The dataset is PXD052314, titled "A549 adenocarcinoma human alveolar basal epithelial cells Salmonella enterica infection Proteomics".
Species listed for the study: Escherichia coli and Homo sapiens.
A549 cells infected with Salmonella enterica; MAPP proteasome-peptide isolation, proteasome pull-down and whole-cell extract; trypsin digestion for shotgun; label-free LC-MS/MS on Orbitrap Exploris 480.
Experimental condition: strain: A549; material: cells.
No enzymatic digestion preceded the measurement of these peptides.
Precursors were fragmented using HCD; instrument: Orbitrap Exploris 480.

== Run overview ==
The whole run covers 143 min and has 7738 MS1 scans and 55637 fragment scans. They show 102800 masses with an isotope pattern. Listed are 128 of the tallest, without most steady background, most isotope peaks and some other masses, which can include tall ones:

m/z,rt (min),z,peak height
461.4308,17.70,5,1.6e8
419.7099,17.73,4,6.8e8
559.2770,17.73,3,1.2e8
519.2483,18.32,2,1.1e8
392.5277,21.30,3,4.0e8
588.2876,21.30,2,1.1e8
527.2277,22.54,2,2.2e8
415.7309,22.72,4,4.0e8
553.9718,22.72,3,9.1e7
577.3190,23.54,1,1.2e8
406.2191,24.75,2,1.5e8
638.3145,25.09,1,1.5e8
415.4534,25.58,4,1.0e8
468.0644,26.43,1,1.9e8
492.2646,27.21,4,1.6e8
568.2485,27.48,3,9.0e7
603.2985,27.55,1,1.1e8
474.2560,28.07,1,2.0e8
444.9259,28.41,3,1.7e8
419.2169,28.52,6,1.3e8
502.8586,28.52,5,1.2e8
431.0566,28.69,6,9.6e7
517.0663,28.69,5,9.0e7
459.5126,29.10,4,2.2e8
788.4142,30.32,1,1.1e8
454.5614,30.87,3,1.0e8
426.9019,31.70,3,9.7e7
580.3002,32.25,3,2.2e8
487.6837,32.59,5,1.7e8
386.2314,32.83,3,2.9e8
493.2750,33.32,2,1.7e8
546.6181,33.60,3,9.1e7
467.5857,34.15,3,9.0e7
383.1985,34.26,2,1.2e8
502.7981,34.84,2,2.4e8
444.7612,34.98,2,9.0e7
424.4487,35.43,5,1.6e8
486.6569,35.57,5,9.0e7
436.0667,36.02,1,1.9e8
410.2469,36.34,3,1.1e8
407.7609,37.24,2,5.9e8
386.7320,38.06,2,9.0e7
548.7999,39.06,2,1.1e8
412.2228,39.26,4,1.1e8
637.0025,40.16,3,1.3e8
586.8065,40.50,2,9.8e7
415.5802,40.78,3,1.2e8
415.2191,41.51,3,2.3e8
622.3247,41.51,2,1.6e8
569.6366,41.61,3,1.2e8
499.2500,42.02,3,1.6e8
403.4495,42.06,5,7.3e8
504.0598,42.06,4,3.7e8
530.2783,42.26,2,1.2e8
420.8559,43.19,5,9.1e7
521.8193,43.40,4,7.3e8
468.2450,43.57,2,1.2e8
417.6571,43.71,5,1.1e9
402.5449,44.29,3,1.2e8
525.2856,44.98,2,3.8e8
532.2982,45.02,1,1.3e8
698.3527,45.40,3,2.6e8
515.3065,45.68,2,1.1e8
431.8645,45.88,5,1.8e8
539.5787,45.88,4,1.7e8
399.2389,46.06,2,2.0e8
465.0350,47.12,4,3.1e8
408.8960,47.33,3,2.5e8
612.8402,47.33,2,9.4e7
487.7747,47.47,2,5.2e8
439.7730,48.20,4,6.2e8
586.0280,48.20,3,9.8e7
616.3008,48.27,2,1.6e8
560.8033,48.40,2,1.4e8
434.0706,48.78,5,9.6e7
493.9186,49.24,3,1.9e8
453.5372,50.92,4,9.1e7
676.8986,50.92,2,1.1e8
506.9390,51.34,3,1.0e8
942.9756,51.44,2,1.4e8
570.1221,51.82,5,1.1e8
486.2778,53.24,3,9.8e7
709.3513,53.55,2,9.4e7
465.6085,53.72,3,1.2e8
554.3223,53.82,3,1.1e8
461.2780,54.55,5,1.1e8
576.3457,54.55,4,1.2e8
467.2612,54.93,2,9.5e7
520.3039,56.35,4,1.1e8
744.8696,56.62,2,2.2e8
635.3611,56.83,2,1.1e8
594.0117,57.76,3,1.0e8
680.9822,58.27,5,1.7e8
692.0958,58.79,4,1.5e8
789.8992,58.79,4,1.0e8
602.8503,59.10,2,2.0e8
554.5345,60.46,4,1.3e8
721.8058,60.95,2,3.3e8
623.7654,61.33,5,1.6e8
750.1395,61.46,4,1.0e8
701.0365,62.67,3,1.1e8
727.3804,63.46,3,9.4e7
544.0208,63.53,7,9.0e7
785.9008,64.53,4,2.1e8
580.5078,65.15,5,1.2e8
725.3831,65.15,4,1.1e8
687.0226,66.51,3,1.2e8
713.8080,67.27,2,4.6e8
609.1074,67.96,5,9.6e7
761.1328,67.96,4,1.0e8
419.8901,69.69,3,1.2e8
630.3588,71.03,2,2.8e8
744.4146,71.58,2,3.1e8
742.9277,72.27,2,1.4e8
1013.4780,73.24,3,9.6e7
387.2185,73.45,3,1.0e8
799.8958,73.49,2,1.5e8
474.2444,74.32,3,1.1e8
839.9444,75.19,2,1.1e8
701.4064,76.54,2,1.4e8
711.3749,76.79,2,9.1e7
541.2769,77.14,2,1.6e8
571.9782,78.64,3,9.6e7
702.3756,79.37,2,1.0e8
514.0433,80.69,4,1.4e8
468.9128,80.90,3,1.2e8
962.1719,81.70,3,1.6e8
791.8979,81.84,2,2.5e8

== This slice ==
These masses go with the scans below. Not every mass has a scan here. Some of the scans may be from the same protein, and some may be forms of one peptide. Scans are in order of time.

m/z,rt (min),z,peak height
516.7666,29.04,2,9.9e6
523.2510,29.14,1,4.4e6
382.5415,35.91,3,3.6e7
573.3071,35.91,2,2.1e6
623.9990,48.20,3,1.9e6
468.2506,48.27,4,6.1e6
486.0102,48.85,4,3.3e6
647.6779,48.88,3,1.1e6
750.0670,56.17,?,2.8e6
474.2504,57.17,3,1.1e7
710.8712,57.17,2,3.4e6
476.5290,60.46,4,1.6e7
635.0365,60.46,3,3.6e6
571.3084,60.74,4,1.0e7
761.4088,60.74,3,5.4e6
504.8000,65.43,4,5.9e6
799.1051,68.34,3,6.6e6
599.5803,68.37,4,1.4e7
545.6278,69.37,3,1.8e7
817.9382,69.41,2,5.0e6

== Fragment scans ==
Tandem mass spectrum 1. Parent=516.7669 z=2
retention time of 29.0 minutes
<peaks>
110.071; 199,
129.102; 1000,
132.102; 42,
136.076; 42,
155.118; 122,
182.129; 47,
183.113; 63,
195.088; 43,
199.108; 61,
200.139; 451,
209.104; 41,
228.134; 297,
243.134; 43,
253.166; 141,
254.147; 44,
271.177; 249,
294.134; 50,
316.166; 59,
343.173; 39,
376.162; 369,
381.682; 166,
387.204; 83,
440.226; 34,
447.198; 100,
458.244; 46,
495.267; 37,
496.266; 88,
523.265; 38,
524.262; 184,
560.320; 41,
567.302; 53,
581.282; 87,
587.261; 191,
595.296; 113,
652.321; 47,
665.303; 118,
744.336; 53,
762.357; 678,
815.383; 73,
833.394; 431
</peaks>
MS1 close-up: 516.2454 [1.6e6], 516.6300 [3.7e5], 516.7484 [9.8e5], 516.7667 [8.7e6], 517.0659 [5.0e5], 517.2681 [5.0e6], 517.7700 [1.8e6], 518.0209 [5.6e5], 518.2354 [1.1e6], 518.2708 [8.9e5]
Putative peptide: AKAPFAAHGY
Assignment confidence: 99%
Protein: Proteasome subunit beta type-2 (PSMB2, P49721)
Peak identities:
376.162,y3
447.198,y4
665.303,y6
762.357,y7
381.682,y7++
833.394,y8
200.139,b2
271.177,b3
182.129,b2-H2O
183.113,b2-NH3
253.166,b3-H2O
254.147,b3-NH3
195.088,int(HG)
209.104,int(AH)
316.166,int(APF)
387.204,int(APFA)
524.262,int(PFAAH)
581.282,int(PFAAHG)
110.071,imm. H
136.076,imm. Y

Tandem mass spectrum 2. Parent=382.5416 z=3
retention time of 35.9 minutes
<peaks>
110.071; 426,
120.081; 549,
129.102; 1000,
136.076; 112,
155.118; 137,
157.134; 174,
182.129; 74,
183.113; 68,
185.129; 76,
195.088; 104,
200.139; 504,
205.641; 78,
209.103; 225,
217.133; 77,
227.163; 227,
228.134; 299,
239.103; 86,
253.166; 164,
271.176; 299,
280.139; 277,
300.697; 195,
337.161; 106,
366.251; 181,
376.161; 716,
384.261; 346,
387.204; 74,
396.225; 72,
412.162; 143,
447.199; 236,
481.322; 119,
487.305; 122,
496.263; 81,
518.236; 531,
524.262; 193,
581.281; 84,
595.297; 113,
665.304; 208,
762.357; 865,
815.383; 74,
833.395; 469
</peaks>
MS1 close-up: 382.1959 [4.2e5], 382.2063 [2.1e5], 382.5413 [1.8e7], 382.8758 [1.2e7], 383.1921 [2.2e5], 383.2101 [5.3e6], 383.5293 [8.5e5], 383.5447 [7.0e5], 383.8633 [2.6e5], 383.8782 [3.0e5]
Relative to scan 1, the neutral mass is about 113.08 Da heavier. Recurring here: that scan's y3, y4, y6, y7 and y8. Shifted by that mass: that scan's b3 to 384.261 (b4 here).
Putative peptide: LAKAPFAAHGY
Assignment confidence: 99%
Protein: Proteasome subunit beta type-2 (PSMB2, P49721)
Peak identities:
239.103,y2
376.161,y3
447.199,y4
518.236,y5
665.304,y6
762.357,y7
833.395,y8
185.129,b2
384.261,b4
366.251,b4-H2O
157.134,a2
195.088,int(HG)
200.139,int(AK)
209.103,int(AH)
271.176,int(AKA)
280.139,int(AAH)
337.161,int(AAHG)
387.204,int(APFA)
524.262,int(PFAAH)
581.281,int(PFAAHG)
110.071,imm. H
120.081,imm. F
136.076,imm. Y

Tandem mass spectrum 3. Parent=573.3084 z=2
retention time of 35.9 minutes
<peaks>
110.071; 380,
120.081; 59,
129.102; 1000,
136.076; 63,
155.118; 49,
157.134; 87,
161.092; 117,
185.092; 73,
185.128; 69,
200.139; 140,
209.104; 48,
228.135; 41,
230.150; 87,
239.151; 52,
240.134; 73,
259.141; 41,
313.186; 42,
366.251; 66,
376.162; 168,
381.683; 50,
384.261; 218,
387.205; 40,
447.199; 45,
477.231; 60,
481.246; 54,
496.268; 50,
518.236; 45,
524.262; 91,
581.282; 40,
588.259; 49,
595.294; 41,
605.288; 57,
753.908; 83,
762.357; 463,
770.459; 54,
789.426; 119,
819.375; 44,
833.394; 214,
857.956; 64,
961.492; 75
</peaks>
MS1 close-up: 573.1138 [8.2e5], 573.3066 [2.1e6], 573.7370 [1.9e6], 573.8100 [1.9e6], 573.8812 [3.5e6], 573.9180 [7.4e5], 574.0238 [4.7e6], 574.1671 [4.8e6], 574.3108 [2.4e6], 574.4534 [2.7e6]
The same neutral mass as scan 2, at another charge and at about the same time. The peaks in common include that scan's b2, b4, y3, y4, y5, y7 and y8.
Putative peptide: LAKAPFAAHGY
Assignment confidence: 99%
Protein: Proteasome subunit beta type-2 (PSMB2, P49721)
Peak identities:
376.162,y3
447.199,y4
518.236,y5
762.357,y7
381.683,y7++
833.394,y8
961.492,y9
481.246,y9++
185.128,b2
384.261,b4
770.459,b8
366.251,b4-H2O
157.134,a2
200.139,int(AK)
209.104,int(AH)
387.205,int(APFA)
524.262,int(PFAAH)
581.282,int(PFAAHG)
110.071,imm. H
120.081,imm. F
136.076,imm. Y

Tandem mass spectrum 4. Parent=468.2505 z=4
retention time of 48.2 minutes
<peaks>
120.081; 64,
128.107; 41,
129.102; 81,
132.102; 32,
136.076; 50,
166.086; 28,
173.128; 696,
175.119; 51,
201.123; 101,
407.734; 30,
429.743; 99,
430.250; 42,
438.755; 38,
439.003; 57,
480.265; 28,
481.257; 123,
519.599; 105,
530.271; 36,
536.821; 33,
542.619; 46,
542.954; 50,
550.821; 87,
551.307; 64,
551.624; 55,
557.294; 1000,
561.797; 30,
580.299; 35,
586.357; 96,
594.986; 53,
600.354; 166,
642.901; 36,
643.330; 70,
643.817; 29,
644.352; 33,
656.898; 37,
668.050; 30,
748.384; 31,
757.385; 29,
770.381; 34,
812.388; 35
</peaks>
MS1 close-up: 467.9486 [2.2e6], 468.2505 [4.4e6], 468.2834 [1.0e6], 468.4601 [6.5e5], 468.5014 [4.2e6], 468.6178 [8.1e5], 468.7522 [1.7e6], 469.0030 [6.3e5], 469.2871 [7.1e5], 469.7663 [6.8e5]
Putative peptide: SILDRYYTPTISRER
Assignment confidence: 99%
Protein: Proteasome subunit beta type-2 (PSMB2, P49721)
Peak identities:
175.119,y1
429.743,y7++
480.265,y8++
561.797,y9++
643.330,y10++
481.257,y11+++
519.599,y12+++
557.294,y13+++
594.986,y14+++
201.123,b2
530.271,y4-NH3
770.381,y12-NH3++
173.128,a2
136.076,imm. Y

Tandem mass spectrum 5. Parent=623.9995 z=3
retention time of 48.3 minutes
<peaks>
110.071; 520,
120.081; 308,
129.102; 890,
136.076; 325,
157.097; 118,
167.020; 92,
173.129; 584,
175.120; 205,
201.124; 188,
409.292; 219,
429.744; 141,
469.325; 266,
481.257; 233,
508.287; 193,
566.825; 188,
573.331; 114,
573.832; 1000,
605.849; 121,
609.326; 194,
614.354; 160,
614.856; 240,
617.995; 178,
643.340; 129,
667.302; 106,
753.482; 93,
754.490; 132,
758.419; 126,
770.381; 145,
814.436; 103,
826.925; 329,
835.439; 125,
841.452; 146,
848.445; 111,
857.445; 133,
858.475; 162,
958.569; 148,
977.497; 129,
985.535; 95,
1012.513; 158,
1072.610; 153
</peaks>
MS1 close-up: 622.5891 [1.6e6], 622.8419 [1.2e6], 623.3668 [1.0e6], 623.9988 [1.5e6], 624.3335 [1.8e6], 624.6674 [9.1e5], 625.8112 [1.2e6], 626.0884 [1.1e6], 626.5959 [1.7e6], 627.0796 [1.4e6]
Same neutral mass as scan 4, at another charge and at about the same time. The peaks in common include scan 4's b2, y1, y7++ and y10++.
Putative peptide: SILDRYYTPTISRER
Assignment confidence: 90%
Protein: Proteasome subunit beta type-2 (PSMB2, P49721)
Peak identities:
175.120,y1
858.475,y7
429.744,y7++
643.340,y10++
835.439,y13++
201.124,b2
1012.513,b8
848.445,b14++
841.452,y7-NH3
770.381,y12-NH3++
826.925,y13-NH3++
173.129,a2
617.995,precursor-H2O+++
136.076,imm. Y

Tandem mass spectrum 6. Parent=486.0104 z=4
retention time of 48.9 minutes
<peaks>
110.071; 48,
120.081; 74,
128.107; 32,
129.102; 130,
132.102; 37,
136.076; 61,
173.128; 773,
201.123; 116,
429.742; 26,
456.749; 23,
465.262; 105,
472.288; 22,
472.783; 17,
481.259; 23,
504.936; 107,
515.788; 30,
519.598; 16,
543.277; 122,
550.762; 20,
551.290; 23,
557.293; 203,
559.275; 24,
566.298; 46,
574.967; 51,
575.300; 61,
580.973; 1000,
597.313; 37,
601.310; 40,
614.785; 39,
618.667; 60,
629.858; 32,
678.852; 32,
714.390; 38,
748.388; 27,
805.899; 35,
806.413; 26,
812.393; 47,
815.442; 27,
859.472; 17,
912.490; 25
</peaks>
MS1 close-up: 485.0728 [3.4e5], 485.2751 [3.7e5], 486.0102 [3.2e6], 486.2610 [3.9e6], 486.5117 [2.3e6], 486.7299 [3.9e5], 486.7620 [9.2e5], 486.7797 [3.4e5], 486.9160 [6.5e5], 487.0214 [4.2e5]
Against scan 5, the neutral mass is about 71.04 Da heavier. Recurring here: that scan's b2. Shifted by that mass, divided by the ion's charge: that scan's y7++ to 465.262 (y8++ here), y10++ to 678.852 (y11++ here).
Putative peptide: SILDRYYTPTISRERA
Assignment confidence: 99%
Protein: Proteasome subunit beta type-2 (PSMB2, P49721)
Peak identities:
465.262,y8++
515.788,y9++
597.313,y10++
678.852,y11++
504.936,y12+++
543.277,y13+++
580.973,y14+++
618.667,y15+++
201.123,b2
601.310,y5-NH3
714.390,y6-NH3
815.442,y7-NH3
912.490,y8-NH3
456.749,y8-NH3++
805.899,y13-NH3++
173.128,a2
136.076,imm. Y

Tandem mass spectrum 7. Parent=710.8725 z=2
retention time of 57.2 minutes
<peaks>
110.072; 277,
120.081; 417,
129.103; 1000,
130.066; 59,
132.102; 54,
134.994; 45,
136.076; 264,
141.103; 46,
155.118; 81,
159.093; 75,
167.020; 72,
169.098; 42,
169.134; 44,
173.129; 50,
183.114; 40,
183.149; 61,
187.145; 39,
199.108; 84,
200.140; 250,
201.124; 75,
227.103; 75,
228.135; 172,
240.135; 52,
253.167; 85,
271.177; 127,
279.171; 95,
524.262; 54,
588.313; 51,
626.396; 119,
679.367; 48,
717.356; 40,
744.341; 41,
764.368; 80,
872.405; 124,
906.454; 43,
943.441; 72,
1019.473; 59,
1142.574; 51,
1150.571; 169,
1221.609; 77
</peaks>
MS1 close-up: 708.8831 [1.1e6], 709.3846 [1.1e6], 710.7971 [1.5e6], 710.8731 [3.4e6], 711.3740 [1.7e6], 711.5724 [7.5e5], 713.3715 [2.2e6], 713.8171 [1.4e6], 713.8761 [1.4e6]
Against scan 1, the neutral mass is about 388.21 Da heavier. The peaks in common include that scan's b2 and b3. Moved by the same mass: that scan's y3 to 764.368 (y7 here), y7 to 1150.571 (y11 here), y8 to 1221.609 (y12 here).
Putative peptide: AKAPFAAHGYGAFL
Assignment confidence: 90%
Protein: Proteasome subunit beta type-2 (PSMB2, P49721)
Peak identities:
132.102,y1
279.171,y2
764.368,y7
906.454,y9
1150.571,y11
1221.609,y12
200.140,b2
271.177,b3
1142.574,b12
183.114,b2-NH3
253.167,b3-H2O
141.103,int(AP-CO)
169.098,int(AP)
524.262,int(PFAAH)
110.072,imm. H
120.081,imm. F
136.076,imm. Y

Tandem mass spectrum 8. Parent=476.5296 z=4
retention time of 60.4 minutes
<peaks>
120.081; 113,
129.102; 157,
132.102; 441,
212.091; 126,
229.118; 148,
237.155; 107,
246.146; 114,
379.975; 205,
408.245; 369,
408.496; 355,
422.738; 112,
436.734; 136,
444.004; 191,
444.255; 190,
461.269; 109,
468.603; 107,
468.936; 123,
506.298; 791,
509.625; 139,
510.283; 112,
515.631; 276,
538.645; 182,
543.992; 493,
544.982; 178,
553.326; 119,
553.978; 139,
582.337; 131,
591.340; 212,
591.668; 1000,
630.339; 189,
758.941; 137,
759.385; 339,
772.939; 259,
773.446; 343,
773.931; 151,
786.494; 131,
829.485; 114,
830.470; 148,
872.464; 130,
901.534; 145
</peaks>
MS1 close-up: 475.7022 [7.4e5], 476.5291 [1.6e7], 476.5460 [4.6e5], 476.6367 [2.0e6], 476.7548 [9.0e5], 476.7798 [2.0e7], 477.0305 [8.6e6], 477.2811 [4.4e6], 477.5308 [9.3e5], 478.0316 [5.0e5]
Putative peptide: RKCLEELQKRFILNL
Assignment confidence: 90%
Protein: Proteasome subunit beta type-2 (PSMB2, P49721)
Peak identities:
132.102,y1
246.146,y2
630.339,b5
759.385,b6
872.464,b7
436.734,b7++
772.939,b12++
515.631,b12+++
829.485,b13++
553.326,b13+++
591.340,b14+++
229.118,y2-NH3
120.081,imm. F
773.446,b12++ isotope

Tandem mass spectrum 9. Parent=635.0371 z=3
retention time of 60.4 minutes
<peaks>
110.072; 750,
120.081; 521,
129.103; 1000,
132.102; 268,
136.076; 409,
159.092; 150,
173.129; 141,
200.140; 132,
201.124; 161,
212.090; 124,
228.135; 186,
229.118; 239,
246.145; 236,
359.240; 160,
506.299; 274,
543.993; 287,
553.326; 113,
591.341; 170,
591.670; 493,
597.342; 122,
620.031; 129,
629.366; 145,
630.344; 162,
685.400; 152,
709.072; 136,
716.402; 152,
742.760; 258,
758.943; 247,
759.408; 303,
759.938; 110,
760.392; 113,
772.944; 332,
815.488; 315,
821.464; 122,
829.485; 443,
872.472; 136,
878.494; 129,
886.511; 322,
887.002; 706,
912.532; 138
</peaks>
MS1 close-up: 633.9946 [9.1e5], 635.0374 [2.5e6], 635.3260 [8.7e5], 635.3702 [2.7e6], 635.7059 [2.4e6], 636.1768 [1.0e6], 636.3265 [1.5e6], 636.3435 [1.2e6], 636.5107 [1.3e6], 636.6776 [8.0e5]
Same neutral mass as scan 8, at another charge and at about the same time. Shared peaks include scan 8's b5, b7, b12++, b13++, y1 and y2.
Putative peptide: RKCLEELQKRFILNL
Assignment confidence: 90%
Protein: Proteasome subunit beta type-2 (PSMB2, P49721)
Peak identities:
132.102,y1
246.145,y2
630.344,b5
872.472,b7
716.402,b11++
772.944,b12++
829.485,b13++
886.511,b14++
228.135,y2-H2O
229.118,y2-NH3
629.366,precursor-NH3+++
120.081,imm. F

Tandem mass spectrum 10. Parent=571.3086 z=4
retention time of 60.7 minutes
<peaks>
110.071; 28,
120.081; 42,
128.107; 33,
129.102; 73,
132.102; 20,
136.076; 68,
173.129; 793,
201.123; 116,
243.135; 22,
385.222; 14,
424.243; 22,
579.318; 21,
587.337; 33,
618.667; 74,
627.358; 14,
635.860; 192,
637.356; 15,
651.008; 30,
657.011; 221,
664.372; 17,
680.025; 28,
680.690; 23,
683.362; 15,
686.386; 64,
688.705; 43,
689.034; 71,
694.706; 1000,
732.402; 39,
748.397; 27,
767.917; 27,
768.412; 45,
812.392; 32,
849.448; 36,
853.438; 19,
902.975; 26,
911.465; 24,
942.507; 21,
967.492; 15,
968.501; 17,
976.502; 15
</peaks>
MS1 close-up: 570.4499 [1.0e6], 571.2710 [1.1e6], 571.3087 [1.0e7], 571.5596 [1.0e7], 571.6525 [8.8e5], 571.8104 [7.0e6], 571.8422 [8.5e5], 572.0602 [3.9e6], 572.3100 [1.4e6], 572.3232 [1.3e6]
Compared with scan 6, the neutral mass is about 341.19 Da heavier. The peaks in common include that scan's b2. Shifted by that mass, divided by the ion's charge: that scan's y8++ to 635.860 (y11++ here), y9++ to 686.386 (y12++ here), y10++ to 767.917 (y13++ here), y11++ to 849.448 (y14++ here), y12+++ to 618.667 (y15+++ here).
Putative peptide: SILDRYYTPTISRERAVEL
Assignment confidence: 99%
Protein: Proteasome subunit beta type-2 (PSMB2, P49721)
Peak identities:
132.102,y1
587.337,y10++
635.860,y11++
424.243,y11+++
686.386,y12++
767.917,y13++
849.448,y14++
618.667,y15+++
657.011,y16+++
694.706,y17+++
732.402,y18+++
201.123,b2
748.397,b6
911.465,b7
243.135,y2-H2O
942.507,y8-NH3
976.502,y16-NH3++
173.129,a2
385.222,int(LDR)
136.076,imm. Y
768.412,y13++ isotope

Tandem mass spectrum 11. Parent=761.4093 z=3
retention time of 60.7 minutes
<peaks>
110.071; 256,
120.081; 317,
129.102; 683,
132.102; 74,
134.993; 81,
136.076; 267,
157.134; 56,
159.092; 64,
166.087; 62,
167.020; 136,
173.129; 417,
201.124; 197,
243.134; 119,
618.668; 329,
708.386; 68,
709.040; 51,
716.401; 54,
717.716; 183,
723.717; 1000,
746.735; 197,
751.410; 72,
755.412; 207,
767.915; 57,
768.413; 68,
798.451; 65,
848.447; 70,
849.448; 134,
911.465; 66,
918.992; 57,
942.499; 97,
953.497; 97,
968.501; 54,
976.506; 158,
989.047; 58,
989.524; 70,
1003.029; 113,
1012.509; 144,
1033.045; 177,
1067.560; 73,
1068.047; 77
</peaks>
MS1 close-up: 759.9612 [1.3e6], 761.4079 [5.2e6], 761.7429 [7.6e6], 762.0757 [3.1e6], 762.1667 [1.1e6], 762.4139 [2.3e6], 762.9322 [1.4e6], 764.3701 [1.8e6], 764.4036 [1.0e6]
The same neutral mass as scan 10, in a different charge state and at about the same time. Recurring here: that scan's b2, b7, y1, y13++ and y14++.
Putative peptide: SILDRYYTPTISRERAVEL
Assignment confidence: 90%
Protein: Proteasome subunit beta type-2 (PSMB2, P49721)
Peak identities:
132.102,y1
716.401,y6
767.915,y13++
849.448,y14++
201.124,b2
911.465,b7
1012.509,b8
848.447,b14++
243.134,y2-H2O
942.499,y8-NH3
918.992,y15-NH3++
976.506,y16-NH3++
1033.045,y17-NH3++
953.497,b16-NH3++
1003.029,b17-NH3++
1067.560,b18-NH3++
173.129,a2
755.412,precursor-H2O+++
136.076,imm. Y
768.413,y13++ isotope

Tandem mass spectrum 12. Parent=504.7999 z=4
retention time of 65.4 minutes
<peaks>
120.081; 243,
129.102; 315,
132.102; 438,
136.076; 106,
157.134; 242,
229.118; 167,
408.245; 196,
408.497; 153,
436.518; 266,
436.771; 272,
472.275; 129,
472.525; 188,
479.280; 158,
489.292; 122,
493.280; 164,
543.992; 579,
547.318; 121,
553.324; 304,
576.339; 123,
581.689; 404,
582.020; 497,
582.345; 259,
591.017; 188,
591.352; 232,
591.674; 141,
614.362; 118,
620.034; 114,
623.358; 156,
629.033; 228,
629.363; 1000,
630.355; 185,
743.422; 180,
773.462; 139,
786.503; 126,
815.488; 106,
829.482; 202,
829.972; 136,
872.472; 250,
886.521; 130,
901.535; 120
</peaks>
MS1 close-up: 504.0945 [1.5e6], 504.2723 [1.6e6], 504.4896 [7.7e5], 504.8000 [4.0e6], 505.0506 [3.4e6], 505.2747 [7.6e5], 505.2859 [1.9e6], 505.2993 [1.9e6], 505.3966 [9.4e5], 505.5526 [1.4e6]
Compared with scan 9, this peptide measures about 113.08 Da heavier. The peaks in common include scan 9's y1. Shifted by that mass, divided by the ion's charge: scan 9's b5 to 743.422 (b6 here), b12++ to 829.482 (b13++ here).
Putative peptide: LRKCLEELQKRFILNL
Assignment confidence: 90%
Protein: Proteasome subunit beta type-2 (PSMB2, P49721)
Peak identities:
132.102,y1
743.422,b6
872.472,b7
493.280,b8++
829.482,b13++
553.324,b13+++
591.017,b14+++
629.033,b15+++
229.118,y2-NH3
120.081,imm. F
591.352,b14+++ isotope

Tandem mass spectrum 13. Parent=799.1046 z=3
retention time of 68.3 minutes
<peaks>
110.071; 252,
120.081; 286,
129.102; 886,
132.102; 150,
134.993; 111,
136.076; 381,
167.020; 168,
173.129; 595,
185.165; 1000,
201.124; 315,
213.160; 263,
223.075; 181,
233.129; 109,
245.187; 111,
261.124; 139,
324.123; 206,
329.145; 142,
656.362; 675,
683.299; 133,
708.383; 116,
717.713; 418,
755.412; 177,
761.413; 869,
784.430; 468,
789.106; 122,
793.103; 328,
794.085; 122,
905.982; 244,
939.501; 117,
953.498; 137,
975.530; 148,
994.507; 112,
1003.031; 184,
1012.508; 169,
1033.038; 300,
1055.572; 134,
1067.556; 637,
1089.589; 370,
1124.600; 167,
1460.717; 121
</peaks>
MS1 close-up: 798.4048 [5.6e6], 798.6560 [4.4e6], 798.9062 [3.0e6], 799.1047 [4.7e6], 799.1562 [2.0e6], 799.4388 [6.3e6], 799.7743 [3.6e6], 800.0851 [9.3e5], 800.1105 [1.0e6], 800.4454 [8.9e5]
Compared with scan 11, this peptide measures about 113.09 Da heavier. Recurring here: scan 11's b2, b8 and y1. Shifted by that mass, divided by the ion's charge: that scan's y14++ to 905.982 (y15++ here).
Putative peptide: SILDRYYTPTISRERAVELL
Assignment confidence: 90%
Protein: Proteasome subunit beta type-2 (PSMB2, P49721)
Peak identities:
132.102,y1
245.187,y2
905.982,y15++
201.124,b2
1012.508,b8
1055.572,y9-NH3
975.530,y16-NH3++
1033.038,y17-NH3++
1089.589,y18-NH3++
994.507,b8-H2O
953.498,b16-NH3++
1003.031,b17-NH3++
1067.556,b18-NH3++
173.129,a2
793.103,precursor-H2O+++
136.076,imm. Y

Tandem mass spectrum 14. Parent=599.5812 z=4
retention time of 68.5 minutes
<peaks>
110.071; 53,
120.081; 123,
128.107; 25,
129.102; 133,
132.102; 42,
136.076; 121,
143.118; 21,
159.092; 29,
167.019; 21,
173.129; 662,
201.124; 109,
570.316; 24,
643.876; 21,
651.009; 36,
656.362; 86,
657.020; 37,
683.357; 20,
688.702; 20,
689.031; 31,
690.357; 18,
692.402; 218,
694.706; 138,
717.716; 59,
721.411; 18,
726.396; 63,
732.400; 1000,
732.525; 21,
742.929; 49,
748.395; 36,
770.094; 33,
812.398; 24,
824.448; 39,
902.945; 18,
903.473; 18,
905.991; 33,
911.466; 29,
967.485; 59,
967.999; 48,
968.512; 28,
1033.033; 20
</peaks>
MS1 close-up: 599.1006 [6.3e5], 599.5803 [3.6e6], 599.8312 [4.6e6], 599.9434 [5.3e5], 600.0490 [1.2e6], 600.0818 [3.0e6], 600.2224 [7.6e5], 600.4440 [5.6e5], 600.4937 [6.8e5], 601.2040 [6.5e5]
Same neutral mass as scan 13, in a different charge state and at about the same time. Recurring here: that scan's b2, y1 and y15++.
Putative peptide: SILDRYYTPTISRERAVELL
Assignment confidence: 99%
Protein: Proteasome subunit beta type-2 (PSMB2, P49721)
Peak identities:
132.102,y1
643.876,y11++
692.402,y12++
742.929,y13++
905.991,y15++
656.362,y16+++
694.706,y17+++
732.400,y18+++
770.094,y19+++
201.124,b2
748.395,b6
911.466,b7
717.716,b18+++
1033.033,y17-NH3++
173.129,a2
136.076,imm. Y

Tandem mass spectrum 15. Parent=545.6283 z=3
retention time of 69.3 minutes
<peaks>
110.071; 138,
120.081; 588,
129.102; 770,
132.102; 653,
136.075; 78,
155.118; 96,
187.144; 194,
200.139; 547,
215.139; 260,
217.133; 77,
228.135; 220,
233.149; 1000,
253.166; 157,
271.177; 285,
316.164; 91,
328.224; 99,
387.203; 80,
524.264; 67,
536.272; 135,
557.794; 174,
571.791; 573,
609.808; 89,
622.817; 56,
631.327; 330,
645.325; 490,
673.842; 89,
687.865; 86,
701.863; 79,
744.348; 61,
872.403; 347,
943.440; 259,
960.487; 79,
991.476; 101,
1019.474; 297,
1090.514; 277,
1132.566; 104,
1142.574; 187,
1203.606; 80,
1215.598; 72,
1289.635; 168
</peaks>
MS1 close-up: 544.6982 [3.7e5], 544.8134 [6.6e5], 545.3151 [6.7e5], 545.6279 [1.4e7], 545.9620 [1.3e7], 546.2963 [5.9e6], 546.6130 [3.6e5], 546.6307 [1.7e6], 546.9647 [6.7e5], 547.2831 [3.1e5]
Relative to scan 7, the neutral mass is about 214.13 Da heavier. Shared peaks include that scan's b2, b3, b12 and y1.
Putative peptide: AKAPFAAHGYGAFLTL
Assignment confidence: 90%
Protein: Proteasome subunit beta type-2 (PSMB2, P49721)
Peak identities:
132.102,y1
233.149,y2
200.139,b2
271.177,b3
536.272,b11++
1142.574,b12
571.791,b12++
1289.635,b13
645.325,b13++
701.863,b14++
215.139,y2-H2O
328.224,y3-H2O
960.487,y9-H2O
673.842,y13-H2O++
253.166,b3-H2O
316.164,int(APF)
387.203,int(APFA)
524.264,int(PFAAH)
110.071,imm. H
120.081,imm. F
136.075,imm. Y

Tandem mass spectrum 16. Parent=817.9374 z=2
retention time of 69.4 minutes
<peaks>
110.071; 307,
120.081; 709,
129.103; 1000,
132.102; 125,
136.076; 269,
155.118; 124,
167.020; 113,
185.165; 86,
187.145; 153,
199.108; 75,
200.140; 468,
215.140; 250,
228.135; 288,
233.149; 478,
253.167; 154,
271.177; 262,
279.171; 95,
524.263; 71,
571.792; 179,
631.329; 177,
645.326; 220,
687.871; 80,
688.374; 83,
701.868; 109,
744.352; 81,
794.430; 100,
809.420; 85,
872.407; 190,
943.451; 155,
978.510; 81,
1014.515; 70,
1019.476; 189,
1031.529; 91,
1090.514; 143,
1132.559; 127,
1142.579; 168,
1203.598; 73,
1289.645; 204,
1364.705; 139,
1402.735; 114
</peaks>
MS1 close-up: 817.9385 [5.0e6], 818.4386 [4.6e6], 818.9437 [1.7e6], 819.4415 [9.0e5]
Same neutral mass as scan 15, in a different charge state and at about the same time. Shared peaks include that scan's b3, b12, b12++, b13, b13++, b14++, y1 and y2.
Putative peptide: AKAPFAAHGYGAFLTL
Assignment confidence: 99%
Protein: Proteasome subunit beta type-2 (PSMB2, P49721)
Peak identities:
132.102,y1
233.149,y2
978.510,y9
1364.705,y13
200.140,b2
271.177,b3
794.430,b8
1014.515,b10
1142.579,b12
571.792,b12++
1289.645,b13
645.326,b13++
1402.735,b14
701.868,b14++
215.140,y2-H2O
1031.529,y10-H2O
253.167,b3-H2O
809.420,precursor-NH3++
524.263,int(PFAAH)
110.071,imm. H
120.081,imm. F
136.076,imm. Y

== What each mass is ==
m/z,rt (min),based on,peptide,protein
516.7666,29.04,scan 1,AKAPFAAHGY,PSMB2
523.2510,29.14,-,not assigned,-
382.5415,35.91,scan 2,LAKAPFAAHGY,PSMB2
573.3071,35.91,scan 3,LAKAPFAAHGY,PSMB2
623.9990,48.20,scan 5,SILDRYYTPTISRER,PSMB2
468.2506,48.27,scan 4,SILDRYYTPTISRER,PSMB2
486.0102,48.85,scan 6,SILDRYYTPTISRERA,PSMB2
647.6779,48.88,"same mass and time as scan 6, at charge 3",SILDRYYTPTISRERA,PSMB2
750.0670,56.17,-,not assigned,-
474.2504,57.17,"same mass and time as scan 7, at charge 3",AKAPFAAHGYGAFL,PSMB2
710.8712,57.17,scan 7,AKAPFAAHGYGAFL,PSMB2
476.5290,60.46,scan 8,RKCLEELQKRFILNL,PSMB2
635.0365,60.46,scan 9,RKCLEELQKRFILNL,PSMB2
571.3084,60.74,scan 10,SILDRYYTPTISRERAVEL,PSMB2
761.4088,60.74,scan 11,SILDRYYTPTISRERAVEL,PSMB2
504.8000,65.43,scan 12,LRKCLEELQKRFILNL,PSMB2
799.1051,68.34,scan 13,SILDRYYTPTISRERAVELL,PSMB2
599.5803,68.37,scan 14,SILDRYYTPTISRERAVELL,PSMB2
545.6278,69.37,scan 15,AKAPFAAHGYGAFLTL,PSMB2
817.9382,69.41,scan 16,AKAPFAAHGYGAFLTL,PSMB2

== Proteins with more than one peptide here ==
- Scans 1, 2, 3, 4, 5, 6, 7, 8, 9, 10, 11, 12, 13, 14, 15 and 16: 10 peptides of Proteasome subunit beta type-2 (PSMB2, P49721). These scans cover residues 124-175 of its 201 residues.